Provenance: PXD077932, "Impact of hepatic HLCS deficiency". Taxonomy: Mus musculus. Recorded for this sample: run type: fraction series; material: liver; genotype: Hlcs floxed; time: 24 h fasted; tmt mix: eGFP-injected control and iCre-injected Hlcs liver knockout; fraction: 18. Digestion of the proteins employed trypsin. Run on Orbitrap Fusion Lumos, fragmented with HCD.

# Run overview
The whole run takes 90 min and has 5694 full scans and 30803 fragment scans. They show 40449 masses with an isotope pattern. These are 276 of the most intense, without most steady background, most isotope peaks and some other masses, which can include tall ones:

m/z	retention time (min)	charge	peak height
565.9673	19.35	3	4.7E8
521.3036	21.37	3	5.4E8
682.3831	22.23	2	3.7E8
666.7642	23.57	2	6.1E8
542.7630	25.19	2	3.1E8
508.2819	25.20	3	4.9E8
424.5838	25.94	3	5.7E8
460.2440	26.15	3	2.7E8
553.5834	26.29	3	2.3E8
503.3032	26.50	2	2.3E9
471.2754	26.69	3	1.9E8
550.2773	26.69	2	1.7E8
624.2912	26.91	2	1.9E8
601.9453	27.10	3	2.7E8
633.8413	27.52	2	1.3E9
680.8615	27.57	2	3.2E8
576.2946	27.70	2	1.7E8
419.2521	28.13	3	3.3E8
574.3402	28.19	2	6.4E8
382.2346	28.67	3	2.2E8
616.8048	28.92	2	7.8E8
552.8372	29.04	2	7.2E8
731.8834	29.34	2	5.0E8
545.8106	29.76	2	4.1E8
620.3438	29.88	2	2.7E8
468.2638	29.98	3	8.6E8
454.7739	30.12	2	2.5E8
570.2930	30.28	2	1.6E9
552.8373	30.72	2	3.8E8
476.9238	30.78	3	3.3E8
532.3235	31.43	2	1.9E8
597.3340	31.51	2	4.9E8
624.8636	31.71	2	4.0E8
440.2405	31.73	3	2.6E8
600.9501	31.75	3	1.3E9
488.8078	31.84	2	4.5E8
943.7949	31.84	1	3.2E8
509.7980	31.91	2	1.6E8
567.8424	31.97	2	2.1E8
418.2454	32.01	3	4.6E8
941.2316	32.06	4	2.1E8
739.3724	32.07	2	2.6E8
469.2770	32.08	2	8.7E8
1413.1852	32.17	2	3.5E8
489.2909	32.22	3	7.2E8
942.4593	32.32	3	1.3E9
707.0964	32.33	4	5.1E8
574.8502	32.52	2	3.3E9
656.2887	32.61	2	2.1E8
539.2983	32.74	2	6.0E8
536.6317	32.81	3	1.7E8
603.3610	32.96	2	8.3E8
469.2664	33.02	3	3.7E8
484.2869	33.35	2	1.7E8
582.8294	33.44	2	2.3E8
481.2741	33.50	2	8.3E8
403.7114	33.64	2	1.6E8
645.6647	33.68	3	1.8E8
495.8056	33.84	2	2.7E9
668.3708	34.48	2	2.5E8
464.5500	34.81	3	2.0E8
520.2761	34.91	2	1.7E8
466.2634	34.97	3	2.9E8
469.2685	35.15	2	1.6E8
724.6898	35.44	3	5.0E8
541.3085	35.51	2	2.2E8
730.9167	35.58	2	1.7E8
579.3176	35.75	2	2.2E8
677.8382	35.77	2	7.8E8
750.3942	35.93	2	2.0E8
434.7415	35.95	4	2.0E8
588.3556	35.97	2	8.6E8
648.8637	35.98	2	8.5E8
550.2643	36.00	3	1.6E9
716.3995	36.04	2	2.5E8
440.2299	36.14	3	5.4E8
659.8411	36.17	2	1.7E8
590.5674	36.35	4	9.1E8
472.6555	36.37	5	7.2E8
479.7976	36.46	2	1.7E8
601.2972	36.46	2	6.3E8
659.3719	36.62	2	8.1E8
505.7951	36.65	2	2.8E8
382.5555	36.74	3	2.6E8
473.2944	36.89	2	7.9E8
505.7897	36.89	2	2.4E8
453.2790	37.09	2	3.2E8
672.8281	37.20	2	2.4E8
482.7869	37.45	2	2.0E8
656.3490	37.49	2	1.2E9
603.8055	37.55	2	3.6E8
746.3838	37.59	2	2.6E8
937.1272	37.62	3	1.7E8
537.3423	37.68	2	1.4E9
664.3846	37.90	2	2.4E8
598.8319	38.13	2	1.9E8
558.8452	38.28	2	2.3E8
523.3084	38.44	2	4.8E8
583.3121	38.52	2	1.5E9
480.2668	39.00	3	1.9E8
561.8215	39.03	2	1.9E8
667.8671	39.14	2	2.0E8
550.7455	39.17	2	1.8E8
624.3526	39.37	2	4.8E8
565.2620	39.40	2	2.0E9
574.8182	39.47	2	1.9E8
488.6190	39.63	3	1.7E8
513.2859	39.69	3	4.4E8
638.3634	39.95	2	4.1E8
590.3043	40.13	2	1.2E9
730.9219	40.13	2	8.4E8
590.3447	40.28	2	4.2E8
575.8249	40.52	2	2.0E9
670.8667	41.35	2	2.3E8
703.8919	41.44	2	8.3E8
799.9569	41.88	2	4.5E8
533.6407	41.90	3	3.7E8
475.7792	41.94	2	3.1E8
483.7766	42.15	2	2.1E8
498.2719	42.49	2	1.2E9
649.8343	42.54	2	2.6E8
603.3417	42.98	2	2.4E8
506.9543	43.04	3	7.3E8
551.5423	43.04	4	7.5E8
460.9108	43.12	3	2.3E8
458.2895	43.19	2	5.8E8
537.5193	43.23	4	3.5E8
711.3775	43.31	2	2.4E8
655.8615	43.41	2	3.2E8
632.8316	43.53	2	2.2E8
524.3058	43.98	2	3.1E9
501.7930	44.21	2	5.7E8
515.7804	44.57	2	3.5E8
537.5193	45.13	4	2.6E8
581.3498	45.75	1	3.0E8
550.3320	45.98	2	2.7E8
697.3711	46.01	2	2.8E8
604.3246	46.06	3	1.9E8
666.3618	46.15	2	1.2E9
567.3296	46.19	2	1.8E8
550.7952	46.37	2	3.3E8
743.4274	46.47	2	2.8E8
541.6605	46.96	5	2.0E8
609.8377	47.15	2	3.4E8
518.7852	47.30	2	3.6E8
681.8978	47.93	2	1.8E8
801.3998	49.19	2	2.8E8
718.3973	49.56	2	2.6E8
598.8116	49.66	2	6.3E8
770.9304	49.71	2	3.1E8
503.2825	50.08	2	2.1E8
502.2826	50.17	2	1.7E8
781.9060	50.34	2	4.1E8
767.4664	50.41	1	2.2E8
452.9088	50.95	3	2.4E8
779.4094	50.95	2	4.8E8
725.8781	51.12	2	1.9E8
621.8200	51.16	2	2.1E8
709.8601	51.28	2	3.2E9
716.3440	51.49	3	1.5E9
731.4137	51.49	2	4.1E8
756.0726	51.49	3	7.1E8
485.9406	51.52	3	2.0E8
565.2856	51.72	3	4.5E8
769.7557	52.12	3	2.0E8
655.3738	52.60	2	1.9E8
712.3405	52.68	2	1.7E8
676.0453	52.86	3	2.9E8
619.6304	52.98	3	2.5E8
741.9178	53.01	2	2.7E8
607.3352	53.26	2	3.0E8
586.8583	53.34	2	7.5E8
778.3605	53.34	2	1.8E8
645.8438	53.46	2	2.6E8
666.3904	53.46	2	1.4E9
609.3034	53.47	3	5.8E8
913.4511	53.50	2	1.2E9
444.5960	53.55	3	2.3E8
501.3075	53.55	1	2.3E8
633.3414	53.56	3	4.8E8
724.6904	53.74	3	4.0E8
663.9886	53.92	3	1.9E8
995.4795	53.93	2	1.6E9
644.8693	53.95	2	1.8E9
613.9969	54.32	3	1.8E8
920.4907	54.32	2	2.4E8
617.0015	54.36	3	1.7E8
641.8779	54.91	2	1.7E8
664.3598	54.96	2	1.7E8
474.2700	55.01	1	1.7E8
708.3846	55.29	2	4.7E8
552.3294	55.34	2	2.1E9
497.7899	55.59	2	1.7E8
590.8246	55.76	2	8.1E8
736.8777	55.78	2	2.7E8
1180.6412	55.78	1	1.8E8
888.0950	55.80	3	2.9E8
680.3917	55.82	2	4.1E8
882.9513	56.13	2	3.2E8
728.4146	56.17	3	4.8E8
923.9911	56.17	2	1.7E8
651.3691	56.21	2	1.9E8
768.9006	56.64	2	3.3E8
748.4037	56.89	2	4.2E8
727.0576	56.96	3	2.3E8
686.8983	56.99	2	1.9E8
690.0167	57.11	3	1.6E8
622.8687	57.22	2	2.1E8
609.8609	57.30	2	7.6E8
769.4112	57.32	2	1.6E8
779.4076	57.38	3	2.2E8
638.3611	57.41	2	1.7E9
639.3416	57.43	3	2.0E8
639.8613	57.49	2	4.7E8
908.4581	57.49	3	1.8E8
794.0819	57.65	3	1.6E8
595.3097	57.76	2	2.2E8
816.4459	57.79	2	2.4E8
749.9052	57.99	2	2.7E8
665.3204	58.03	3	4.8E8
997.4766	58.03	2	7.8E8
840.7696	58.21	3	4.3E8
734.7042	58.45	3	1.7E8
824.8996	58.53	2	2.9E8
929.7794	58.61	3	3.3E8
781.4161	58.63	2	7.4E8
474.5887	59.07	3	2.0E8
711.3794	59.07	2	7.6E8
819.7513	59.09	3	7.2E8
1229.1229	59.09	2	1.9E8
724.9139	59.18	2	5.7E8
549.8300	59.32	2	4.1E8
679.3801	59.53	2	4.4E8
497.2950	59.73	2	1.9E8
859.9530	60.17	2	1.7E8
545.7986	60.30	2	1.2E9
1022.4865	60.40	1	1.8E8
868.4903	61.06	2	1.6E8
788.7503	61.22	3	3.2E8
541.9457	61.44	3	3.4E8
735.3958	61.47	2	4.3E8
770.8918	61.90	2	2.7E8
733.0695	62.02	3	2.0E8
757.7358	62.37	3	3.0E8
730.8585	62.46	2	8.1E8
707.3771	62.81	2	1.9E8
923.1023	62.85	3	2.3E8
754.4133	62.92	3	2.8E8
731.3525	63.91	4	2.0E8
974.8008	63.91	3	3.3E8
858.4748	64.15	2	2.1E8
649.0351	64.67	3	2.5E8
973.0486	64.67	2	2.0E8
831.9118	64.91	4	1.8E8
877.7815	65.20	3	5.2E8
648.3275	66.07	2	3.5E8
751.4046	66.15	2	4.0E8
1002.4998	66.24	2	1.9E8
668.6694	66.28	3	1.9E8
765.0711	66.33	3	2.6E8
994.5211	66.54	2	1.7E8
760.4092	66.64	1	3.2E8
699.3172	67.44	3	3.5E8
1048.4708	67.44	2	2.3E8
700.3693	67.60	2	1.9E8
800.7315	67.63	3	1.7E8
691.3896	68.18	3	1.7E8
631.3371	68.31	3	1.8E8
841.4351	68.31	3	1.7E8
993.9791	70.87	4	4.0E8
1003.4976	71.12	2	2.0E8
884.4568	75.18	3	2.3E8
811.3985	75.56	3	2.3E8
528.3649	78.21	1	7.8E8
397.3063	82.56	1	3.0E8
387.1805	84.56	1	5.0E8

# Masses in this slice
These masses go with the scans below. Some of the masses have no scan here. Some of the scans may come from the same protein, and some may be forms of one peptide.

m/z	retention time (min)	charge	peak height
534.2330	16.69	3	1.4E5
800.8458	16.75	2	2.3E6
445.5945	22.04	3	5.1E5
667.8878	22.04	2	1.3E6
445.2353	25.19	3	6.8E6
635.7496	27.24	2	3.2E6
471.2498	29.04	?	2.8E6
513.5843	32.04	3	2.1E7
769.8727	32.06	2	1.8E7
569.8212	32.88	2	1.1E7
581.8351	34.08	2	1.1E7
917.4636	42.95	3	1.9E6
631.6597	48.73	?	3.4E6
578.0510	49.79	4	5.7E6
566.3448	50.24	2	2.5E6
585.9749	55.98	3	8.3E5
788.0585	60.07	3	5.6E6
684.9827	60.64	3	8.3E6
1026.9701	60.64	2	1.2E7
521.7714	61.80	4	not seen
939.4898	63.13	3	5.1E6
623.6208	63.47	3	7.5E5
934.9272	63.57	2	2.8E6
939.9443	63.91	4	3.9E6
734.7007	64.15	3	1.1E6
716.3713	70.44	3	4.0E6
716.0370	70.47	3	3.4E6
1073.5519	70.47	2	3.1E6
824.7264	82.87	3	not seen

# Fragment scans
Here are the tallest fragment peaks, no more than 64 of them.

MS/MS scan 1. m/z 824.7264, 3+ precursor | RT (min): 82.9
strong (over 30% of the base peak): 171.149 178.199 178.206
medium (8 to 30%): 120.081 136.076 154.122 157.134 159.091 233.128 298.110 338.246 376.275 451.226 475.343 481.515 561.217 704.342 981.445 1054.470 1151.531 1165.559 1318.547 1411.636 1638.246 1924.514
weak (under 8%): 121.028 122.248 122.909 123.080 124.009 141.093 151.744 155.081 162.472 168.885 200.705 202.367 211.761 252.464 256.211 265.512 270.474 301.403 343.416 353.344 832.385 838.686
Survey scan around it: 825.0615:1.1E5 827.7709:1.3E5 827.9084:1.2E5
What each peak is: no assignments
Proposed sequence: none found

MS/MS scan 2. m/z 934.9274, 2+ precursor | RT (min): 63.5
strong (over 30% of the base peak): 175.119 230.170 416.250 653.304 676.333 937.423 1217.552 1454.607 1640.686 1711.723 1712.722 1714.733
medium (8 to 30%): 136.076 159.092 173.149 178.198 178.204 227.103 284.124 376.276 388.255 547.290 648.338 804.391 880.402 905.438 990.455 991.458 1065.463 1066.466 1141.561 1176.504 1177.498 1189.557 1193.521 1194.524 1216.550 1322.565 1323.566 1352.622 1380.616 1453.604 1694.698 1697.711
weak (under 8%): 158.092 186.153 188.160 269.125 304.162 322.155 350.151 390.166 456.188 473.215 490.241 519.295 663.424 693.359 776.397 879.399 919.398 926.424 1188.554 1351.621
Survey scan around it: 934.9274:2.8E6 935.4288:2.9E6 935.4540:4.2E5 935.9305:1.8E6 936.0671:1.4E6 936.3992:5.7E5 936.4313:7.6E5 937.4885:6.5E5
What each peak is:
| m/z | ion |
|---|---|
| 136.076 | imm Y |
| 158.092 | y1-NH3 |
| 159.092 | imm W |
| 175.119 | y1 |
| 230.170 | intact tag |
| 284.124 | internal EGP |
| 304.162 | y2 |
| 388.255 | a1 |
| 390.166 | internal PEY |
| 416.250 | b1 |
| 473.215 | y3-NH3 |
| 490.241 | y3 |
| 519.295 | a2 |
| 547.290 | b2 |
| 648.338 | a3 |
| 653.304 | y4 |
| 676.333 | b3 |
| 776.397 | a4 |
| 804.391 | b4 |
| 879.399 | y6 |
| 919.398 | y7-NH3 |
| 990.455 | b6 |
| 991.458 | b6 isotope |
| 1065.463 | y8 |
| 1066.466 | y8 isotope |
| 1176.504 | y9-NH3 |
| 1177.498 | y9-NH3 isotope |
| 1188.554 | a8 |
| 1189.557 | a8 isotope |
| 1193.521 | y9 |
| 1216.550 | b8 |
| 1322.565 | y10 |
| 1453.604 | y11 |
Proposed sequence: [TMT6plex]-WMEQEGPEYWER
Match probability: 99%

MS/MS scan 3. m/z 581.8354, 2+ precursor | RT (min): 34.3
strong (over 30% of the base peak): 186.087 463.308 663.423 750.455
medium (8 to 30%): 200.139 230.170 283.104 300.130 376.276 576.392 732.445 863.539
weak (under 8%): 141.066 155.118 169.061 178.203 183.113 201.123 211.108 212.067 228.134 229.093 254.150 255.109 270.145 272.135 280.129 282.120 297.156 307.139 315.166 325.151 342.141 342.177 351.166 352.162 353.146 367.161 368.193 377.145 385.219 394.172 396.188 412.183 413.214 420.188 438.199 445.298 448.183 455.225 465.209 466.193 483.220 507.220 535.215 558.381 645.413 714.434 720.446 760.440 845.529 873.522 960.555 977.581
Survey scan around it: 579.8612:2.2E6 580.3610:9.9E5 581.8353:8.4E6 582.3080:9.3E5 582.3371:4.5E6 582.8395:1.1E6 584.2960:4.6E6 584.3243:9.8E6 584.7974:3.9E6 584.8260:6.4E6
What each peak is:
| m/z | ion |
|---|---|
| 169.061 | b2-NH3 |
| 183.113 | internal LS-H2O |
| 186.087 | b2 |
| 200.139 | internal NL-CO |
| 201.123 | internal LS |
| 228.134 | internal NL |
| 229.093 | internal NN |
| 230.170 | intact tag |
| 272.135 | a3 |
| 282.120 | b3-H2O |
| 283.104 | b3-NH3 |
| 297.156 | internal NLS-H2O |
| 300.130 | b3 |
| 315.166 | internal NLS |
| 342.177 | internal NNL |
| 376.276 | y1 |
| 385.219 | a4 |
| 396.188 | b4-NH3 |
| 413.214 | b4 |
| 445.298 | y2-H2O |
| 463.308 | y2 |
| 483.220 | b5-NH3 |
| 558.381 | y3-H2O |
| 576.392 | y3 |
| 645.413 | y4-H2O |
| 663.423 | y4 |
| 732.445 | y5-H2O |
| 750.455 | y5 |
| 845.529 | y6-H2O |
| 863.539 | y6 |
| 960.555 | y7-NH3 |
| 977.581 | y7 |
Proposed sequence: ANNLSSLSK[TMT6plex]
Match probability: 99%

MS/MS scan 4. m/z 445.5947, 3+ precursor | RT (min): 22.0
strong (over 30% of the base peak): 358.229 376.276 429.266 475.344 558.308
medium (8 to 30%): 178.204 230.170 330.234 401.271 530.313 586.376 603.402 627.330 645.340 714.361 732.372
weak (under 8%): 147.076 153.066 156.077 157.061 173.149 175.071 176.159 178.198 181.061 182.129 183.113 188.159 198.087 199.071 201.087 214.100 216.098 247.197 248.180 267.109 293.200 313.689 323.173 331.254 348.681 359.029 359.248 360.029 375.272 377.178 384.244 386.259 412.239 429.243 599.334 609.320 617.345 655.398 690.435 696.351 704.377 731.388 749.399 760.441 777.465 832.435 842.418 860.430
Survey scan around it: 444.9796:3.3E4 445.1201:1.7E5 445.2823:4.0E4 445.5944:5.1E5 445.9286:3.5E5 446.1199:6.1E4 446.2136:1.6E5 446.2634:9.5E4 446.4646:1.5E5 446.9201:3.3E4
What each peak is:
| m/z | ion |
|---|---|
| 147.076 | internal SS-CO |
| 157.061 | internal SS-H2O |
| 175.071 | internal SS |
| 198.087 | internal SQ-H2O |
| 201.087 | internal AE |
| 216.098 | internal SQ |
| 230.170 | intact tag |
| 330.234 | a1 |
| 358.229 | b1 |
| 359.248 | y1-NH3 |
| 376.276 | y1 |
| 401.271 | a2 |
| 412.239 | b2-NH3 |
| 429.266 | b2 |
| 475.344 | y2 |
| 530.313 | a3 |
| 558.308 | b3 |
| 586.376 | y3-NH3 |
| 603.402 | y3 |
| 617.345 | a4 |
| 627.330 | b4-H2O |
| 645.340 | b4 |
| 690.435 | y4 |
| 704.377 | a5 |
| 714.361 | b5-H2O |
| 732.372 | b5 |
| 760.441 | y5-NH3 |
| 777.465 | y5 |
| 832.435 | a6 |
| 842.418 | b6-H2O |
| 860.430 | b6 |
Proposed sequence: [TMT6plex]-QAESSQVK[TMT6plex]
Match probability: 99%

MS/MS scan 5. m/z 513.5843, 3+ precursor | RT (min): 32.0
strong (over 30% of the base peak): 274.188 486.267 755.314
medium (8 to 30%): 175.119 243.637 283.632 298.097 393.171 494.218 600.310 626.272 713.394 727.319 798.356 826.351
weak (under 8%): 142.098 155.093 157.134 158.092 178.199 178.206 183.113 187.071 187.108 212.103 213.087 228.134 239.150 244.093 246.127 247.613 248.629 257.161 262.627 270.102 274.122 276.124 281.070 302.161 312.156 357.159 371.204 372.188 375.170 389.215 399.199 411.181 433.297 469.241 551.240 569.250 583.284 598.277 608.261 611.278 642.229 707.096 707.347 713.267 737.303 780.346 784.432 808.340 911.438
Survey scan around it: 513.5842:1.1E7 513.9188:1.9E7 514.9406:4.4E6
What each peak is:
| m/z | ion |
|---|---|
| 158.092 | y1-NH3 |
| 175.119 | y1 |
| 187.071 | internal GE |
| 212.103 | internal NP |
| 213.087 | internal PD |
| 228.134 | internal LN |
| 243.637 | y4++ |
| 244.093 | internal GGE |
| 246.127 | internal C[Carbamidomethyl]L-CO |
| 247.613 | b4-H2O++ |
| 257.161 | y2-NH3 |
| 270.102 | a2 |
| 274.122 | internal C[Carbamidomethyl]L |
| 274.188 | y2 |
| 276.124 | b5-H2O++ |
| 298.097 | b2 |
| 312.156 | internal PDV |
| 357.159 | internal C[Carbamidomethyl]LT-H2O |
| 371.204 | y3-H2O |
| 372.188 | y3-NH3 |
| 375.170 | internal C[Carbamidomethyl]LT |
| 389.215 | y3 |
| 393.171 | b3-H2O |
| 411.181 | b3 |
| 469.241 | y4-NH3 |
| 486.267 | y4 |
| 494.218 | b4-H2O |
| 551.240 | b5-H2O |
| 569.250 | b5 |
| 583.284 | y5-NH3 |
| 598.277 | a6 |
| 600.310 | y5 |
| 608.261 | b6-H2O |
| 626.272 | b6 |
| 713.394 | y6 |
| 727.319 | a7 |
| 737.303 | b7-H2O |
| 755.314 | b7 |
| 784.432 | y7 |
| 798.356 | a8 |
| 808.340 | b8-H2O |
| 826.351 | b8 |
Proposed sequence: HC[Carbamidomethyl]LTGGEALNPDVR
Match probability: 99%

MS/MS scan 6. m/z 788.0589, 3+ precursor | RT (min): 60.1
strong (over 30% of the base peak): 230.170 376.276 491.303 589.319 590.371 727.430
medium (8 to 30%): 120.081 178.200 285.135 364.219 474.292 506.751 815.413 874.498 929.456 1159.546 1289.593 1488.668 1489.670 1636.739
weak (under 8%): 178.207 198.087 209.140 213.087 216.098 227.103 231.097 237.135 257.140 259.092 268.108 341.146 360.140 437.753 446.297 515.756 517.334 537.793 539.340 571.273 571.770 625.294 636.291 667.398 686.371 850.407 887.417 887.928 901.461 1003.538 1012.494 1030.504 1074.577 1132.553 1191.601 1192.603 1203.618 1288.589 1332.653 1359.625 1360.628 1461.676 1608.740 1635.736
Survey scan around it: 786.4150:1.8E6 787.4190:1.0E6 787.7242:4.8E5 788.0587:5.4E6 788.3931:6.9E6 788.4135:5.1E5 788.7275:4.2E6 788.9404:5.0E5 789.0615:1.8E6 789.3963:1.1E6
What each peak is:
| m/z | ion |
|---|---|
| 120.081 | imm F |
| 198.087 | internal NT-H2O |
| 209.140 | internal HV-CO |
| 213.087 | internal DP |
| 216.098 | internal NT |
| 227.103 | internal PE |
| 230.170 | intact tag |
| 231.097 | internal TE |
| 237.135 | internal HV |
| 257.140 | internal FH-CO |
| 259.092 | internal EE |
| 285.135 | internal FH |
| 341.146 | internal PEN |
| 360.140 | internal TEE |
| 364.219 | y4++ |
| 376.276 | y1 |
| 437.753 | y5++ |
| 446.297 | a2 |
| 474.292 | b2 |
| 491.303 | y2 |
| 537.793 | y7++ |
| 589.319 | b3 |
| 590.371 | y3 |
| 686.371 | b4 |
| 727.430 | y4 |
| 815.413 | b5 |
| 874.498 | y5 |
| 901.461 | a6 |
| 929.456 | b6 |
| 1003.538 | y6 |
| 1012.494 | b7-H2O |
| 1030.504 | b7 |
| 1074.577 | y7 |
| 1159.546 | b8 |
| 1203.618 | y8 |
| 1288.589 | b9 |
| 1289.593 | b9 isotope |
| 1332.653 | y9 |
| 1359.625 | b10 |
| 1360.628 | b10 isotope |
| 1488.668 | b11 |
| 1489.670 | b11 isotope |
| 1635.736 | b12 |
Proposed sequence: [TMT6plex]-PFDPENTEEAEFHVDK[TMT6plex]
Match probability: 99%

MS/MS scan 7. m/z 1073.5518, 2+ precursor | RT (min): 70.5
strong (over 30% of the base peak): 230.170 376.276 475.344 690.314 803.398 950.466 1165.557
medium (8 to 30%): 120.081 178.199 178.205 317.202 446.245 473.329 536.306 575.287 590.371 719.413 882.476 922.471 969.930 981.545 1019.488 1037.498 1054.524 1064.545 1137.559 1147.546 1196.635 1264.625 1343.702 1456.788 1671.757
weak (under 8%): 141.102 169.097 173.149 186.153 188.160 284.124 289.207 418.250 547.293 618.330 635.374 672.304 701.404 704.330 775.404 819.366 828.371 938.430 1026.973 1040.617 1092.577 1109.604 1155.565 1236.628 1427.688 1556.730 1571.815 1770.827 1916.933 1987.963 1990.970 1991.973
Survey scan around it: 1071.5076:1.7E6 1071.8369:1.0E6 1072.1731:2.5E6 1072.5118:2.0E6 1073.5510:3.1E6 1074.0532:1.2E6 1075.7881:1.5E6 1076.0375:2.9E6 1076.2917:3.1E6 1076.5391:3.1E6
What each peak is:
| m/z | ion |
|---|---|
| 120.081 | imm F |
| 230.170 | intact tag |
| 289.207 | a1 |
| 317.202 | b1 |
| 376.276 | y1 |
| 418.250 | a2 |
| 446.245 | b2 |
| 475.344 | y2 |
| 547.293 | a3 |
| 575.287 | b3 |
| 590.371 | y3 |
| 672.304 | b4-H2O |
| 690.314 | b4 |
| 701.404 | y4-H2O |
| 719.413 | y4 |
| 775.404 | a5 |
| 803.398 | b5 |
| 882.476 | y5 |
| 922.471 | a6 |
| 950.466 | b6 |
| 981.545 | y6 |
| 1019.488 | b7-H2O |
| 1037.498 | b7 |
| 1064.545 | p-H2O++ |
| 1092.577 | y7-NH3 |
| 1109.604 | y7 |
| 1137.559 | a8 |
| 1147.546 | b8-H2O |
| 1165.557 | b8 |
| 1196.635 | y8 |
| 1236.628 | a9 |
| 1264.625 | b9 |
| 1343.702 | y9 |
| 1427.688 | b10 |
| 1456.788 | y10 |
| 1556.730 | b11 |
| 1571.815 | y11 |
| 1671.757 | b12 |
| 1770.827 | b13 |
Proposed sequence: [TMT6plex]-SEEDLFSQVYEDVK[TMT6plex]
Match probability: 99%

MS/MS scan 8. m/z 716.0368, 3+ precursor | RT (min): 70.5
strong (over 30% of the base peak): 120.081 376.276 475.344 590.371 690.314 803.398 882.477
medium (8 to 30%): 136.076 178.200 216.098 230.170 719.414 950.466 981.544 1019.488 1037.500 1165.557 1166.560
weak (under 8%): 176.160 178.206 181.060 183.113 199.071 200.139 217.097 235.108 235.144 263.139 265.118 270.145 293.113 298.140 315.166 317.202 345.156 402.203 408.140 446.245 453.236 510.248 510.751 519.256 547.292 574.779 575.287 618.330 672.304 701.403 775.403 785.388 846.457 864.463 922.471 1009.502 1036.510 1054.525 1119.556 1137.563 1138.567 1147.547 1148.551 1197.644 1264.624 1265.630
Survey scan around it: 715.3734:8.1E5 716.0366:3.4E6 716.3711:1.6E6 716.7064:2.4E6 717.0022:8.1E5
Same neutral mass as scan 7, at another charge and at about the same time. Recurring here: scan 7's b8, b9, y1, y2, y3, y4, y5 and y6.
What each peak is:
| m/z | ion |
|---|---|
| 120.081 | imm F |
| 136.076 | imm Y |
| 216.098 | internal SQ |
| 217.097 | internal FS-H2O |
| 230.170 | intact tag |
| 235.108 | internal FS |
| 235.144 | internal VY-CO |
| 263.139 | internal VY |
| 265.118 | internal YE-CO |
| 293.113 | internal YE |
| 315.166 | internal SQV |
| 317.202 | b1 |
| 376.276 | y1 |
| 408.140 | internal YED |
| 446.245 | b2 |
| 475.344 | y2 |
| 547.292 | a3 |
| 575.287 | b3 |
| 590.371 | y3 |
| 672.304 | b4-H2O |
| 690.314 | b4 |
| 701.403 | y4-H2O |
| 719.414 | y4 |
| 775.403 | a5 |
| 785.388 | b5-H2O |
| 803.398 | b5 |
| 864.463 | y5-H2O |
| 882.477 | y5 |
| 922.471 | a6 |
| 950.466 | b6 |
| 981.544 | y6 |
| 1009.502 | a7 |
| 1019.488 | b7-H2O |
| 1037.500 | b7 |
| 1137.563 | a8 |
| 1138.567 | a8 isotope |
| 1147.547 | b8-H2O |
| 1148.551 | b8-H2O isotope |
| 1165.557 | b8 |
| 1166.560 | b8 isotope |
| 1264.624 | b9 |
| 1265.630 | b9 isotope |
Proposed sequence: [TMT6plex]-SEEDLFSQVYEDVK[TMT6plex]
Match probability: 99%

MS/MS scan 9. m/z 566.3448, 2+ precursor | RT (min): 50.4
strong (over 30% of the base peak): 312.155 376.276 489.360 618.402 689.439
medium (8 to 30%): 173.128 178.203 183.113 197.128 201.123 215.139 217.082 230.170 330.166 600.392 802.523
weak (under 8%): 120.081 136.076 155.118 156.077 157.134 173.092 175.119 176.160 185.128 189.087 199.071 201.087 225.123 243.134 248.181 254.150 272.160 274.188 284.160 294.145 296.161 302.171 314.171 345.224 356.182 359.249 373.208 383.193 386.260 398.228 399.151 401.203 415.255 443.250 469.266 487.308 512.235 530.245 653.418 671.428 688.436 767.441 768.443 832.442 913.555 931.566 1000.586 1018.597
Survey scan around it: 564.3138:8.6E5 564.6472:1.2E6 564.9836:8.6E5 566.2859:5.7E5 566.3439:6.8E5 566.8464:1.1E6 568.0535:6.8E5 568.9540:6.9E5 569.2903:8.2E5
What each peak is:
| m/z | ion |
|---|---|
| 157.134 | internal IA-CO |
| 173.092 | internal AE-CO |
| 173.128 | a2 |
| 183.113 | b2-H2O |
| 185.128 | internal IA |
| 189.087 | internal SE-CO |
| 199.071 | internal SE-H2O |
| 201.087 | internal AE |
| 201.123 | b2 |
| 215.139 | internal EI-CO |
| 217.082 | internal SE |
| 225.123 | internal EI-H2O |
| 230.170 | intact tag |
| 243.134 | internal EI |
| 296.161 | internal EIA-H2O |
| 302.171 | a3 |
| 312.155 | b3-H2O |
| 314.171 | internal EIA |
| 330.166 | b3 |
| 345.224 | y4++ |
| 359.249 | y1-NH3 |
| 376.276 | y1 |
| 401.203 | internal SEIA |
| 415.255 | a4 |
| 443.250 | b4 |
| 489.360 | y2 |
| 600.392 | y3-H2O |
| 618.402 | y3 |
| 671.428 | y4-H2O |
| 689.439 | y4 |
| 802.523 | y5 |
| 913.555 | y6-H2O |
| 931.566 | y6 |
| 1000.586 | y7-H2O |
| 1018.597 | y7 |
Proposed sequence: LSEIAELK[TMT6plex]
Match probability: 99%

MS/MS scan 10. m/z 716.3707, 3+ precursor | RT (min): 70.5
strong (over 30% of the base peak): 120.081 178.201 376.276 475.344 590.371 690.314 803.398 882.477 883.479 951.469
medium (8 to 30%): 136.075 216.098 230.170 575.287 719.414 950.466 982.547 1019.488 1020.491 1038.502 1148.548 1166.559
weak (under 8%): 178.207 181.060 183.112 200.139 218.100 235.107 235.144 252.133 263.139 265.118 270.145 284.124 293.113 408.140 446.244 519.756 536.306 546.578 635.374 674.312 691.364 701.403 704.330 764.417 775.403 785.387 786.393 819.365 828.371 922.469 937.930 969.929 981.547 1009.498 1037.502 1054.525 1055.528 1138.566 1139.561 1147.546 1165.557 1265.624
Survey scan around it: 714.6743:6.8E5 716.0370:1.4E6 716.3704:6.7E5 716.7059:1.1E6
What each peak is:
| m/z | ion |
|---|---|
| 120.081 | imm F |
| 136.075 | imm Y |
| 216.098 | internal SQ |
| 230.170 | intact tag |
| 235.107 | internal FS |
| 235.144 | internal VY-CO |
| 263.139 | internal VY |
| 265.118 | internal YE-CO |
| 293.113 | internal YE |
| 376.276 | y1 |
| 408.140 | internal YED |
| 446.244 | b2 |
| 475.344 | y2 |
| 575.287 | b3 |
| 590.371 | y3 |
| 690.314 | b4 |
| 701.403 | y4-H2O |
| 719.414 | y4 |
| 775.403 | a5 |
| 785.387 | b5-H2O |
| 786.393 | b5-H2O isotope |
| 803.398 | b5 |
| 882.477 | y5 |
| 883.479 | y5 isotope |
| 922.469 | a6 |
| 950.466 | b6 |
| 951.469 | b6 isotope |
| 981.547 | y6 |
| 982.547 | y6 isotope |
| 1009.498 | a7 |
| 1019.488 | b7-H2O |
| 1020.491 | b7-H2O isotope |
| 1037.502 | b7 |
| 1038.502 | b7 isotope |
| 1147.546 | b8-H2O |
| 1148.548 | b8-H2O isotope |
| 1165.557 | b8 |
| 1166.559 | b8 isotope |
Proposed sequence: [TMT6plex]-SEEDLFSQVYEDVK[TMT6plex] selected as M+1
Match probability: 99%

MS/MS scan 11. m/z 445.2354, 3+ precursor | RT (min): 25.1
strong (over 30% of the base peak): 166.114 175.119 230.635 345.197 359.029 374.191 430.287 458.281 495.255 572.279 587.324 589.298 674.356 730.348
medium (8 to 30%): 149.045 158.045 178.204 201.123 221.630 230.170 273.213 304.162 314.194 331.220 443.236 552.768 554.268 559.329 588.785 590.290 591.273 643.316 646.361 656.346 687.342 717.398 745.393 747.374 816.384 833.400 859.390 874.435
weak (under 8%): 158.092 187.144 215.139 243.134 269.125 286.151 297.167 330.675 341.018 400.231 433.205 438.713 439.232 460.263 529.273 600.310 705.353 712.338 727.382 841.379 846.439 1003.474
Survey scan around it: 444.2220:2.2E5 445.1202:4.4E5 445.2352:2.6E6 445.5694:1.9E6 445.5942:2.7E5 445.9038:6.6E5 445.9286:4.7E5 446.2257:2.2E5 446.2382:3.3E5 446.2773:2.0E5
What each peak is:
| m/z | ion |
|---|---|
| 158.092 | y1-NH3 |
| 166.114 | y2++ |
| 175.119 | y1 |
| 215.139 | internal LE-CO |
| 221.630 | y3-H2O++ |
| 230.170 | intact tag |
| 230.635 | y3++ |
| 243.134 | internal LE |
| 286.151 | y4-H2O++ |
| 314.194 | y2-NH3 |
| 330.675 | y5++ |
| 331.220 | y2 |
| 345.197 | b1 |
| 374.191 | y6++ |
| 430.287 | a2 |
| 438.713 | y7++ |
| 439.232 | p-H2O+++ |
| 443.236 | y3-NH3 |
| 458.281 | b2 |
| 460.263 | y3 |
| 495.255 | y8++ |
| 559.329 | a3 |
| 572.279 | y4-NH3 |
| 587.324 | b3 |
| 643.316 | y5-NH3 |
| 646.361 | a4 |
| 656.346 | b4-H2O |
| 674.356 | b4 |
| 717.398 | a5 |
| 727.382 | b5-H2O |
| 730.348 | y6-NH3 |
| 745.393 | b5 |
| 747.374 | y6 |
| 846.439 | a6 |
| 859.390 | y7-NH3 |
| 874.435 | b6 |
| 1003.474 | b7 |
Proposed sequence: [TMT6plex]-DLESAEERR
Match probability: 99%

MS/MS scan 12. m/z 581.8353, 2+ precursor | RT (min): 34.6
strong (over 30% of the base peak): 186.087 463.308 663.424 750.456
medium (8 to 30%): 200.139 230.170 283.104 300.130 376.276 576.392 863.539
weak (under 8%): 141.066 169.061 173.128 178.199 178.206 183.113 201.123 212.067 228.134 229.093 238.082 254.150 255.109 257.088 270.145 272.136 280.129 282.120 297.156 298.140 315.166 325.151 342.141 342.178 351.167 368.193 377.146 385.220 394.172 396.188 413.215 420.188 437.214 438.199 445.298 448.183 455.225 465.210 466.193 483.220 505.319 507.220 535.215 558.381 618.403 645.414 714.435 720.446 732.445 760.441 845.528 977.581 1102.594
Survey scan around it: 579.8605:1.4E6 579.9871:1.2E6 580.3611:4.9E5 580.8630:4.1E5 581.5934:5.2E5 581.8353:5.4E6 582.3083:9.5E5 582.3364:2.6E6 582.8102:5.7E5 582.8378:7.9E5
Same precursor as scan 3 and at about the same time. Recurring here: that scan's b4, y1, y2, y3, y4, y5, y6 and y7.
What each peak is:
| m/z | ion |
|---|---|
| 169.061 | b2-NH3 |
| 173.128 | internal LS-CO |
| 183.113 | internal LS-H2O |
| 186.087 | b2 |
| 200.139 | internal NL-CO |
| 201.123 | internal LS |
| 228.134 | internal NL |
| 229.093 | internal NN |
| 230.170 | intact tag |
| 272.136 | a3 |
| 282.120 | b3-H2O |
| 283.104 | b3-NH3 |
| 297.156 | internal NLS-H2O |
| 300.130 | b3 |
| 315.166 | internal NLS |
| 342.178 | internal NNL |
| 376.276 | y1 |
| 385.220 | a4 |
| 396.188 | b4-NH3 |
| 413.215 | b4 |
| 445.298 | y2-H2O |
| 463.308 | y2 |
| 483.220 | b5-NH3 |
| 558.381 | y3-H2O |
| 576.392 | y3 |
| 645.414 | y4-H2O |
| 663.424 | y4 |
| 732.445 | y5-H2O |
| 750.456 | y5 |
| 845.528 | y6-H2O |
| 863.539 | y6 |
| 977.581 | y7 |
Proposed sequence: ANNLSSLSK[TMT6plex]
Match probability: 99%

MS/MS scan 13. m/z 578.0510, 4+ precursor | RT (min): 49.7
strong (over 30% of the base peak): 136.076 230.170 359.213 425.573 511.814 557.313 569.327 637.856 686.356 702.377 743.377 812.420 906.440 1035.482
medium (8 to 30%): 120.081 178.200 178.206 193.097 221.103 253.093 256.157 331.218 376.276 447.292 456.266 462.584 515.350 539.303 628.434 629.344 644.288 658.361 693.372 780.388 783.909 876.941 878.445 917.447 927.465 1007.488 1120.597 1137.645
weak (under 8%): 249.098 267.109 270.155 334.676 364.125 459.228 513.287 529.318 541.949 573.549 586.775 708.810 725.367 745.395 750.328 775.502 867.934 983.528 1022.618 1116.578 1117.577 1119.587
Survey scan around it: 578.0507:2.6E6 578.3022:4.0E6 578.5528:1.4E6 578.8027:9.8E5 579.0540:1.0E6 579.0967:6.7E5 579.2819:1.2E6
What each peak is:
| m/z | ion |
|---|---|
| 120.081 | imm F |
| 136.076 | imm Y |
| 230.170 | intact tag |
| 249.098 | internal EH-H2O |
| 253.093 | internal HD |
| 267.109 | internal EH |
| 331.218 | a1 |
| 359.213 | b1 |
| 376.276 | y1 |
| 425.573 | y8+++ |
| 447.292 | y5++ |
| 456.266 | b2 |
| 511.814 | y6++ |
| 515.350 | y2-NH3 |
| 529.318 | a3 |
| 539.303 | b3-H2O |
| 541.949 | y11+++ |
| 557.313 | b3 |
| 569.327 | y7++ |
| 573.549 | p-H2O++++ |
| 586.775 | b8++ |
| 628.434 | y3-NH3 |
| 629.344 | y8-NH3++ |
| 637.856 | y8++ |
| 644.288 | b9++ |
| 658.361 | a4 |
| 686.356 | b4 |
| 693.372 | y9-H2O++ |
| 702.377 | y9++ |
| 708.810 | b10++ |
| 725.367 | b5-H2O |
| 743.377 | b5 |
| 750.328 | b11-H2O++ |
| 775.502 | y4-NH3 |
| 783.909 | y10++ |
| 812.420 | y11++ |
| 867.934 | y12-H2O++ |
| 876.941 | y12++ |
| 878.445 | a6 |
| 906.440 | b6 |
| 927.465 | y13++ |
| 1007.488 | a7 |
| 1022.618 | y6 |
| 1035.482 | b7 |
| 1137.645 | y7 |
Proposed sequence: [TMT6plex]-EPTEGYEHDETFLRK[TMT6plex]
Match probability: 99%

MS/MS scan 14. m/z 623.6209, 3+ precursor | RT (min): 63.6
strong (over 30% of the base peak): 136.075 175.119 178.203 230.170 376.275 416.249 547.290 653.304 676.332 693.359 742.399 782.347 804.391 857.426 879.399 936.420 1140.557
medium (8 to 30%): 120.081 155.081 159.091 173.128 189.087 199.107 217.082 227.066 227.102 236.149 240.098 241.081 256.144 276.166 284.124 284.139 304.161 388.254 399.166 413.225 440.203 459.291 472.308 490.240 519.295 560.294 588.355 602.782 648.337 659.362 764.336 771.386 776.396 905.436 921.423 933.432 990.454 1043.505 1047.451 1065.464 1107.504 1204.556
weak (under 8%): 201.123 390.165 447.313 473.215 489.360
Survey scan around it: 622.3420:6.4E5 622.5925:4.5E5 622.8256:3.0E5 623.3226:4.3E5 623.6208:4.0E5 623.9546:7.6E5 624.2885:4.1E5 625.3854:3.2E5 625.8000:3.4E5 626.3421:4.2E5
The same neutral mass as scan 2, in a different charge state and at about the same time. The peaks in common include scan 2's b4, b6, y1, y2, y3, y4, y6 and y8.
What each peak is:
| m/z | ion |
|---|---|
| 136.075 | imm Y |
| 155.081 | internal GP |
| 159.091 | imm W |
| 175.119 | y1 |
| 199.107 | internal PE-CO |
| 227.102 | internal PE |
| 230.170 | intact tag |
| 284.124 | internal EGP |
| 304.161 | y2 |
| 388.254 | a1 |
| 390.165 | internal PEY |
| 416.249 | b1 |
| 440.203 | y6++ |
| 473.215 | y3-NH3 |
| 490.240 | y3 |
| 519.295 | a2 |
| 547.290 | b2 |
| 648.337 | a3 |
| 653.304 | y4 |
| 676.332 | b3 |
| 764.336 | y5-H2O |
| 776.396 | a4 |
| 782.347 | y5 |
| 804.391 | b4 |
| 879.399 | y6 |
| 905.436 | a5 |
| 933.432 | b5 |
| 936.420 | y7 |
| 990.454 | b6 |
| 1047.451 | y8-H2O |
| 1065.464 | y8 |
Proposed sequence: [TMT6plex]-WMEQEGPEYWER
Match probability: 99%

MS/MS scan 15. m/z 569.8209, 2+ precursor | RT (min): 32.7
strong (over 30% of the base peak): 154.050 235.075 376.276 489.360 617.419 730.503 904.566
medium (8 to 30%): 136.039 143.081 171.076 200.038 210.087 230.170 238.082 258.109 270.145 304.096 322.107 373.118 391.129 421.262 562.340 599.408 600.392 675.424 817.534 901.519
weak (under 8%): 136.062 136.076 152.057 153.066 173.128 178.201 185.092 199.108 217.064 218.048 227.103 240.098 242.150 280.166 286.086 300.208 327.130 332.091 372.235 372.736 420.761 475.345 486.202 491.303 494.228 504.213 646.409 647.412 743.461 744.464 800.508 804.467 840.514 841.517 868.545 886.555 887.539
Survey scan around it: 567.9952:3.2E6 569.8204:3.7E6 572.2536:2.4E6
What each peak is:
| m/z | ion |
|---|---|
| 171.076 | b2-CH4SO |
| 217.064 | b2-H2O |
| 230.170 | intact tag |
| 235.075 | b2 |
| 242.150 | internal LQ |
| 258.109 | b3-CH4SO |
| 304.096 | b3-H2O |
| 322.107 | b3 |
| 376.276 | y1 |
| 391.129 | b4-H2O |
| 489.360 | y2 |
| 504.213 | b5-H2O |
| 599.408 | y3-H2O |
| 600.392 | y3-NH3 |
| 617.419 | y3 |
| 730.503 | y4 |
| 800.508 | y5-NH3 |
| 817.534 | y5 |
| 886.555 | y6-H2O |
| 887.539 | y6-NH3 |
| 904.566 | y6 |
Proposed sequence: SM[Oxidation]SSLQIK[TMT6plex]
Match probability: 99%

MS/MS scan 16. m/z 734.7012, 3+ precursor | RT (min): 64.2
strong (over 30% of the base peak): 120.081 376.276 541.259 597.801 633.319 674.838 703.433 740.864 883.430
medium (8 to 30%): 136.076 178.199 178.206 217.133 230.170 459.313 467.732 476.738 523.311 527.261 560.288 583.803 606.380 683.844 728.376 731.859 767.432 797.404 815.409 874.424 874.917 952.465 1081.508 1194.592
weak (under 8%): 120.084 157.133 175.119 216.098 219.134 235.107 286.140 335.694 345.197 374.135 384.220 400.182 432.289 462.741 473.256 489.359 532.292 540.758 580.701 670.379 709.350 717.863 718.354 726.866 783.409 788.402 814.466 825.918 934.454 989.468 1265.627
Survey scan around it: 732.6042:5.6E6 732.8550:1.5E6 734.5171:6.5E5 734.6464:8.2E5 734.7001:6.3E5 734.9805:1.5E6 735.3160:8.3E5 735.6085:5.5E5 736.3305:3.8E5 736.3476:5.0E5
What each peak is:
| m/z | ion |
|---|---|
| 120.081 | imm F |
| 216.098 | internal QS |
| 219.134 | y2 |
| 230.170 | intact tag |
| 286.140 | internal LGD |
| 345.197 | b1 |
| 400.182 | internal NLGD |
| 467.732 | b7-H2O++ |
| 473.256 | b2 |
| 476.738 | b7++ |
| 532.292 | a3 |
| 541.259 | b8++ |
| 560.288 | b3 |
| 597.801 | b9++ |
| 633.319 | b10++ |
| 674.838 | b11-H2O++ |
| 683.844 | b11++ |
| 728.376 | b5 |
| 731.859 | b12-H2O++ |
| 740.864 | b12++ |
| 788.402 | b13-H2O++ |
| 797.404 | b13++ |
| 815.409 | b6 |
| 825.918 | b14++ |
| 874.424 | b15-H2O++ |
| 874.917 | b15-NH3++ |
| 883.430 | b15++ |
| 934.454 | b7-H2O |
| 952.465 | b7 |
| 1081.508 | b8 |
| 1194.592 | b9 |
| 1265.627 | b10 |
Proposed sequence: [TMT6plex]-DQSPASHEIATNLGDFAIS
Match probability: 99%

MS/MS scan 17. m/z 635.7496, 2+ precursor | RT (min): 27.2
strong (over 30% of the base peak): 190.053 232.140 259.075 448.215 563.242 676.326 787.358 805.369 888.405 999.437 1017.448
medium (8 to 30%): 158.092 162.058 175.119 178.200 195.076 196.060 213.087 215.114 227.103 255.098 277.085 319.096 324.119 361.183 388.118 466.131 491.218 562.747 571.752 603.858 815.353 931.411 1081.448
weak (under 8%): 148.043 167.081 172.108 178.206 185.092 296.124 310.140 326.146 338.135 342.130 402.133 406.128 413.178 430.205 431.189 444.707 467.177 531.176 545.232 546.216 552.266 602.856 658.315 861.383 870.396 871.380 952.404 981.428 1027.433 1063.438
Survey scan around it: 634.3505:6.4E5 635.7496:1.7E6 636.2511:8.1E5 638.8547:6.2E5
What each peak is:
| m/z | ion |
|---|---|
| 158.092 | y1-NH3 |
| 162.058 | a1 |
| 175.119 | y1 |
| 190.053 | b1 |
| 215.114 | y2-NH3 |
| 232.140 | y2 |
| 255.098 | b2-CH4SO |
| 259.075 | internal EM[Oxidation]-H2O |
| 277.085 | internal EM[Oxidation] |
| 319.096 | b2 |
| 361.183 | y3 |
| 388.118 | internal EM[Oxidation]E-H2O |
| 402.133 | b3-CH4SO |
| 406.128 | internal EM[Oxidation]E |
| 430.205 | y4-H2O |
| 431.189 | y4-NH3 |
| 448.215 | y4 |
| 466.131 | b3 |
| 531.176 | b4-CH4SO |
| 545.232 | y5-H2O |
| 546.216 | y5-NH3 |
| 563.242 | y5 |
| 658.315 | y6-H2O |
| 676.326 | y6 |
| 787.358 | y7-H2O |
| 805.369 | y7 |
| 888.405 | y8-CH4SO |
| 952.404 | y8 |
| 1017.448 | y9-CH4SO |
| 1063.438 | y9-H2O |
| 1081.448 | y9 |
Proposed sequence: [Acetyl]-M[Oxidation]EM[Oxidation]ELDSEGR
Match probability: 99%

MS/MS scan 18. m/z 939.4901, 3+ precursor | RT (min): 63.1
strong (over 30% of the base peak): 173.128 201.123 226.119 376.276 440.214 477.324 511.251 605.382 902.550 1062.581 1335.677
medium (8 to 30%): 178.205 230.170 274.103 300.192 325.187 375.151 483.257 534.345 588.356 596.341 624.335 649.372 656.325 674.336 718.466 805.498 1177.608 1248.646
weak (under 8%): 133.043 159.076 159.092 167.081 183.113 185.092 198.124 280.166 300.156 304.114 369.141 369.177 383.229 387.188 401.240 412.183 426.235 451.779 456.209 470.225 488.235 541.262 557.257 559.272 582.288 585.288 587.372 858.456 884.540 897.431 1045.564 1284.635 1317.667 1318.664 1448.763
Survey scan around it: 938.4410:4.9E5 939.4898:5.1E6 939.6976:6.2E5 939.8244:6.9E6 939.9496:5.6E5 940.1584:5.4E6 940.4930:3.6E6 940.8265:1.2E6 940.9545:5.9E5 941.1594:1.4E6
What each peak is:
| m/z | ion |
|---|---|
| 133.043 | imm C(cam) |
| 159.076 | internal SA |
| 167.081 | internal PS-H2O |
| 173.128 | a2 |
| 183.113 | b2-H2O |
| 185.092 | internal PS |
| 198.124 | internal PQ-CO |
| 201.123 | b2 |
| 226.119 | internal PQ |
| 230.170 | intact tag |
| 274.103 | internal SDA |
| 300.156 | internal DAL |
| 300.192 | b3 |
| 304.114 | internal TSD |
| 325.187 | internal PQV |
| 375.151 | internal TSDA |
| 376.276 | y1 |
| 383.229 | b4-H2O |
| 387.188 | internal SDAL |
| 401.240 | b4 |
| 426.235 | internal PSLQ |
| 440.214 | internal PQVD |
| 451.779 | y6++ |
| 477.324 | y2 |
| 511.251 | internal PQVDA |
| 585.288 | b6-H2O |
| 587.372 | y3-H2O |
| 588.356 | y3-NH3 |
| 605.382 | y3 |
| 624.335 | internal PQVDAI |
| 656.325 | b7-H2O |
| 674.336 | b7 |
| 718.466 | y4 |
| 805.498 | y5 |
| 858.456 | b9 |
| 884.540 | y6-H2O |
| 902.550 | y6 |
| 1045.564 | y7-NH3 |
| 1062.581 | y7 |
| 1177.608 | y8 |
| 1248.646 | y9 |
| 1317.667 | y10-H2O |
| 1318.664 | y10-H2O isotope |
| 1335.677 | y10 |
| 1448.763 | y11 |
Proposed sequence: SIVTSDALAPQVDAISADC[Carbamidomethyl]PSLQTK[TMT6plex]
Match probability: 99%

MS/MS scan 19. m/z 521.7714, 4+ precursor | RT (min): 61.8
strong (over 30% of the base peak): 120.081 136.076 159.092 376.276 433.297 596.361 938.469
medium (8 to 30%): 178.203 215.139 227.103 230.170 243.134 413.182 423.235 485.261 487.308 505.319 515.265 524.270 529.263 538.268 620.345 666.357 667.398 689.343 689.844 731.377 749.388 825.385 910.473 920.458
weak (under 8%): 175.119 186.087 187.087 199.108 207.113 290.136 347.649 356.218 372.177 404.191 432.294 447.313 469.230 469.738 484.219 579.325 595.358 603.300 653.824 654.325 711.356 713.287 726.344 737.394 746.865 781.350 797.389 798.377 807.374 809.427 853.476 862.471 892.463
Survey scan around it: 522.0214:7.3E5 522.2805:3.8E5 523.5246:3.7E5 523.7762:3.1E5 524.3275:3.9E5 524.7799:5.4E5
What each peak is:
| m/z | ion |
|---|---|
| 120.081 | imm F |
| 230.170 | intact tag |
| 347.649 | b6-H2O++ |
| 376.276 | y1 |
| 404.191 | b7-H2O++ |
| 469.738 | b8++ |
| 487.308 | y2-H2O |
| 505.319 | y2 |
| 529.263 | b9-H2O++ |
| 538.268 | b9++ |
| 620.345 | y3 |
| 731.377 | y4-H2O |
| 749.388 | y4 |
| 797.389 | a7 |
| 807.374 | b7-H2O |
| 825.385 | b7 |
| 862.471 | y5 |
| 910.473 | a8 |
| 920.458 | b8-H2O |
| 938.469 | b8 |
Proposed sequence: ESDRHSLLHFLEDEK[TMT6plex]
Match probability: 99%

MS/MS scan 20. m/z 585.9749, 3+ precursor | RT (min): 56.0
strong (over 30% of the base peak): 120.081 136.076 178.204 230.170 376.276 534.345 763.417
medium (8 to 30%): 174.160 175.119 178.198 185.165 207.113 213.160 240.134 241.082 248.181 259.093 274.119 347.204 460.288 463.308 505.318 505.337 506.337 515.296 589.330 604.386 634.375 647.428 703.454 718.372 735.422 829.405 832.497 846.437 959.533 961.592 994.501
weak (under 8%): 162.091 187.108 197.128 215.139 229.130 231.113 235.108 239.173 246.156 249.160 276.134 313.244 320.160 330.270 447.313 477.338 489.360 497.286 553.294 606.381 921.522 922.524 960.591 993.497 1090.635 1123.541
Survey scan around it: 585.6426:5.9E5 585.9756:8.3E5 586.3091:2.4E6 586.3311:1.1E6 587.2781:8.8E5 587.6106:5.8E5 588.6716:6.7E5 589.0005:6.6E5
What each peak is:
| m/z | ion |
|---|---|
| 120.081 | imm F |
| 175.119 | y1 |
| 229.130 | y2-NH3 |
| 230.170 | intact tag |
| 246.156 | y2 |
| 330.270 | a1 |
| 347.204 | y3 |
| 460.288 | y4 |
| 477.338 | a2 |
| 505.337 | b2 |
| 589.330 | y5 |
| 606.381 | a3 |
| 634.375 | b3 |
| 718.372 | y6 |
| 735.422 | a4 |
| 763.417 | b4 |
| 829.405 | y7-NH3 |
| 846.437 | y7 |
| 993.497 | y8 |
Proposed sequence: K[TMT6plex]FEEFQEELTAR
Match probability: 95%

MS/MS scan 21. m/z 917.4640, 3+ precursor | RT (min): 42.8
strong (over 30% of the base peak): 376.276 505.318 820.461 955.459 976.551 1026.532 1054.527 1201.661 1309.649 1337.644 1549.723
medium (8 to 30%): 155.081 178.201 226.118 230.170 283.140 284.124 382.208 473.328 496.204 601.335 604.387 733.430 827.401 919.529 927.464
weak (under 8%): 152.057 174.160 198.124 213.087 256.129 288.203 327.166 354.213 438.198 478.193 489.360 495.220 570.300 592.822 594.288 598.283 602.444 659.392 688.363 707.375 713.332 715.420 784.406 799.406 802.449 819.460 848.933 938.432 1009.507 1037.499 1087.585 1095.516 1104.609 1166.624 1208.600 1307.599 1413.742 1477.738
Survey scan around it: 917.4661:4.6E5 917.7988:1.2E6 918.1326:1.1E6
What each peak is:
| m/z | ion |
|---|---|
| 155.081 | internal PG |
| 198.124 | internal PQ-CO |
| 213.087 | internal PD |
| 226.118 | internal PQ |
| 230.170 | intact tag |
| 283.140 | internal PQG |
| 284.124 | internal PGE |
| 376.276 | y1 |
| 382.208 | internal QVPG |
| 438.198 | internal PDPQ |
| 495.220 | internal PDPQG |
| 496.204 | internal PGEPD |
| 505.318 | y2 |
| 570.300 | b5 |
| 592.822 | y9-NH3++ |
| 594.288 | internal PDPQGV |
| 598.283 | internal PQGVSE |
| 601.335 | y9++ |
| 604.387 | y3 |
| 707.375 | y11++ |
| 715.420 | y4-H2O |
| 733.430 | y4 |
| 799.406 | a7 |
| 802.449 | y5-H2O |
| 820.461 | y5 |
| 827.401 | b7 |
| 848.933 | y14++ |
| 919.529 | y6 |
| 927.464 | a8 |
| 938.432 | b8-NH3 |
| 955.459 | b8 |
| 976.551 | y7 |
| 1026.532 | a9 |
| 1037.499 | b9-NH3 |
| 1054.527 | b9 |
| 1087.585 | y8-NH3 |
| 1104.609 | y8 |
| 1201.661 | y9 |
| 1208.600 | b11 |
| 1309.649 | a12 |
| 1337.644 | b12 |
| 1413.742 | y11 |
| 1549.723 | b14 |
Proposed sequence: LEGNRQEQVPGEPDPQGVSEVEK[TMT6plex]
Match probability: 99%

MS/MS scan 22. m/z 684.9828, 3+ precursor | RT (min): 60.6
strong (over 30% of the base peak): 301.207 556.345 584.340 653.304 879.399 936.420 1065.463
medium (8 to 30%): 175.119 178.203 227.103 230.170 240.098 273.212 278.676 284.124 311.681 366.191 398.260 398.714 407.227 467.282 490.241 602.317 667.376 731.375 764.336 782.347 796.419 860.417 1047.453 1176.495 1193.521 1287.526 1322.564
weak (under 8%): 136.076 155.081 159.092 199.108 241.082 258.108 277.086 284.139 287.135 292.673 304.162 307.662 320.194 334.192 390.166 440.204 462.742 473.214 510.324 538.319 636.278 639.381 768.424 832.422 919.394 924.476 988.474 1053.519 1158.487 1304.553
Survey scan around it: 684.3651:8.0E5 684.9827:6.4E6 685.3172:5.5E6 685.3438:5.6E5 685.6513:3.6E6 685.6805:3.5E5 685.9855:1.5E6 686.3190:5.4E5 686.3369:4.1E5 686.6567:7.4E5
Compared with scan 14, this peptide measures about 184.09 Da heavier. Recurring here: scan 14's y2, y3, y4, y5, y6, y6++, y7 and y8. Moved by the same mass: scan 14's b2 to 731.375 (b4 here), b3 to 860.417 (b5 here), b4 to 988.474 (b6 here).
What each peak is:
| m/z | ion |
|---|---|
| 136.076 | imm Y |
| 155.081 | internal GP |
| 159.092 | imm W |
| 175.119 | y1 |
| 199.108 | internal PE-CO |
| 227.103 | internal PE |
| 230.170 | intact tag |
| 240.098 | internal EQ-H2O |
| 258.108 | internal EQ |
| 273.212 | a1 |
| 277.086 | internal M[Oxidation]E |
| 284.124 | internal EGP |
| 284.139 | internal PW |
| 287.135 | y2-NH3 |
| 301.207 | b1 |
| 304.162 | y2 |
| 390.166 | internal PEY |
| 398.260 | b2 |
| 440.204 | y6++ |
| 473.214 | y3-NH3 |
| 490.241 | y3 |
| 556.345 | a3 |
| 584.340 | b3 |
| 636.278 | y4-NH3 |
| 653.304 | y4 |
| 667.376 | b4-CH4SO |
| 731.375 | b4 |
| 764.336 | y5-H2O |
| 782.347 | y5 |
| 796.419 | b5-CH4SO |
| 832.422 | a5 |
| 860.417 | b5 |
| 879.399 | y6 |
| 919.394 | y7-NH3 |
| 924.476 | b6-CH4SO |
| 936.420 | y7 |
| 988.474 | b6 |
| 1047.453 | y8-H2O |
| 1053.519 | b7-CH4SO |
| 1065.463 | y8 |
| 1176.495 | y9-NH3 |
| 1193.521 | y9 |
| 1304.553 | y10-H2O |
| 1322.564 | y10 |
Proposed sequence: [TMT6plex]-APWM[Oxidation]EQEGPEYWER
Match probability: 99%

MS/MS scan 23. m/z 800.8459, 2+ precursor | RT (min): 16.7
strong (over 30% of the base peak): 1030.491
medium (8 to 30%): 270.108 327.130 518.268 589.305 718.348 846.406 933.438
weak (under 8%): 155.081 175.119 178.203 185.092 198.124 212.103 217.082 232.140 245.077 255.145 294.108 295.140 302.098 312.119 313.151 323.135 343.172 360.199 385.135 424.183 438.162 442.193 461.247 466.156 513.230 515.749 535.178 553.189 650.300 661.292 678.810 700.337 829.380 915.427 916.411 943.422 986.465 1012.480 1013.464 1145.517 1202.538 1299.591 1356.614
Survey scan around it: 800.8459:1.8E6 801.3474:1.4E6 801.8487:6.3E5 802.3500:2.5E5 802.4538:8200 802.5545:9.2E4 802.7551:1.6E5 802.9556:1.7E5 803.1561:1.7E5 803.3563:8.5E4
What each peak is:
| m/z | ion |
|---|---|
| 155.081 | internal GP |
| 175.119 | y1 |
| 185.092 | internal PS |
| 212.103 | internal GPG |
| 217.082 | a2 |
| 232.140 | y2 |
| 245.077 | b2 |
| 270.108 | internal PGD |
| 295.140 | internal PSQ-H2O |
| 302.098 | b3 |
| 313.151 | internal PSQ |
| 327.130 | internal GPGD |
| 343.172 | y3-NH3 |
| 360.199 | y3 |
| 438.162 | b5-H2O |
| 442.193 | internal PSQE |
| 461.247 | y4 |
| 513.230 | internal PSQEA |
| 515.749 | y10++ |
| 518.268 | y5 |
| 553.189 | b6-H2O |
| 589.305 | y6 |
| 650.300 | y13++ |
| 678.810 | y14++ |
| 700.337 | y7-H2O |
| 718.348 | y7 |
| 829.380 | y8-NH3 |
| 846.406 | y8 |
| 915.427 | y9-H2O |
| 916.411 | y9-NH3 |
| 933.438 | y9 |
| 1012.480 | y10-H2O |
| 1013.464 | y10-NH3 |
| 1030.491 | y10 |
| 1145.517 | y11 |
| 1202.538 | y12 |
| 1299.591 | y13 |
| 1356.614 | y14 |
Proposed sequence: DEGPGDPSQEAGTQGR
Match probability: 99%

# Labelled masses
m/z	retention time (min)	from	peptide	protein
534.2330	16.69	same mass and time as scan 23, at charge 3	DEGPGDPSQEAGTQGR	Ogfr
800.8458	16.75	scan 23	DEGPGDPSQEAGTQGR	Ogfr
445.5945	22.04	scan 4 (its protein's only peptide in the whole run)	[TMT6plex]-QAESSQVK[TMT6plex]	Kininogen, LMW (Q7M084) (rests on one peptide)
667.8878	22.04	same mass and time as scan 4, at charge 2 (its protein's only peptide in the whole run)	[TMT6plex]-QAESSQVK[TMT6plex]	Kininogen, LMW (Q7M084) (rests on one peptide)
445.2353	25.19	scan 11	[TMT6plex]-DLESAEERR	Psmd3
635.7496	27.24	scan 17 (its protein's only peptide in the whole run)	[Acetyl]-M[Oxidation]EM[Oxidation]ELDSEGR	Naprt (rests on one peptide)
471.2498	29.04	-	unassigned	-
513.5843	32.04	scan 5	HC[Carbamidomethyl]LTGGEALNPDVR	Acsm5
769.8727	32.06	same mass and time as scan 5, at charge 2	HC[Carbamidomethyl]LTGGEALNPDVR	Acsm5
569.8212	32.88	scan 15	SM[Oxidation]SSLQIK[TMT6plex]	Ddx19a
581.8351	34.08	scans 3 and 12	ANNLSSLSK[TMT6plex]	Sec22b
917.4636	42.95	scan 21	LEGNRQEQVPGEPDPQGVSEVEK[TMT6plex]	Ogfr
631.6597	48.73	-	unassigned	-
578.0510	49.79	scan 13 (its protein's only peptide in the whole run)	[TMT6plex]-EPTEGYEHDETFLRK[TMT6plex]	Trmt112 (rests on one peptide)
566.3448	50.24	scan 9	LSEIAELK[TMT6plex]	Spta1
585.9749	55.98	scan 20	K[TMT6plex]FEEFQEELTAR	Spta1
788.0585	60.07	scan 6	[TMT6plex]-PFDPENTEEAEFHVDK[TMT6plex]	Serpina1b
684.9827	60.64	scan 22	[TMT6plex]-APWM[Oxidation]EQEGPEYWER	H2-Q10 (or a close relative)
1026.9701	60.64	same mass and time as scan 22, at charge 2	[TMT6plex]-APWM[Oxidation]EQEGPEYWER	H2-Q10 (or a close relative)
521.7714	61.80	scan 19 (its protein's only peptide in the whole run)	ESDRHSLLHFLEDEK[TMT6plex]	Sec63 (rests on one peptide)
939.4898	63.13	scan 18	SIVTSDALAPQVDAISADC[Carbamidomethyl]PSLQTK[TMT6plex]	Acsm5
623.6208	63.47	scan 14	[TMT6plex]-WMEQEGPEYWER	H2-Q10 (or a close relative)
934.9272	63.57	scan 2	[TMT6plex]-WMEQEGPEYWER	H2-Q10 (or a close relative)
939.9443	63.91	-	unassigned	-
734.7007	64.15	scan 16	[TMT6plex]-DQSPASHEIATNLGDFAIS	Serpina1b (or a close relative)
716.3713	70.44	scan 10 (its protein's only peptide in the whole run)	[TMT6plex]-SEEDLFSQVYEDVK[TMT6plex] selected as M+1	Nmrk1 (rests on one peptide)
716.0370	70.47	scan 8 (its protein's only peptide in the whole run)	[TMT6plex]-SEEDLFSQVYEDVK[TMT6plex]	Nmrk1 (rests on one peptide)
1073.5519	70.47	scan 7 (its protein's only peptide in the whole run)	[TMT6plex]-SEEDLFSQVYEDVK[TMT6plex]	Nmrk1 (rests on one peptide)
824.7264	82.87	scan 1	unassigned	-

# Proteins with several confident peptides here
- Scans 2, 14 and 22: 2 peptides of H-2 class I histocompatibility antigen, Q10 alpha chain (H2-Q10, P01898). These scans cover residues 73-86 of its 325 residues. Each could also come from a close relative.
- Scans 5 and 18: 2 peptides of Acyl-coenzyme A synthetase ACSM5, mitochondrial (Acsm5, Q8BGA8). These scans cover residues 164-188 and 341-354 of its 578 residues.
- Scans 6 and 16: 2 peptides of Alpha-1-antitrypsin 1-2 (Serpina1b, P22599). These scans cover residues 36-54 and 215-230 of its 413 residues. 1 of the peptides could also come from a close relative.
- Scans 9 and 20: 2 peptides of Spectrin alpha chain, erythrocytic 1 (Spta1, P08032). These scans cover residues 197-208 and 1981-1988 of its 2415 residues.
- Scans 21 and 23: 2 peptides of Opioid growth factor receptor (Ogfr, Q99PG2). These scans cover residues 303-318 and 370-392 of its 633 residues.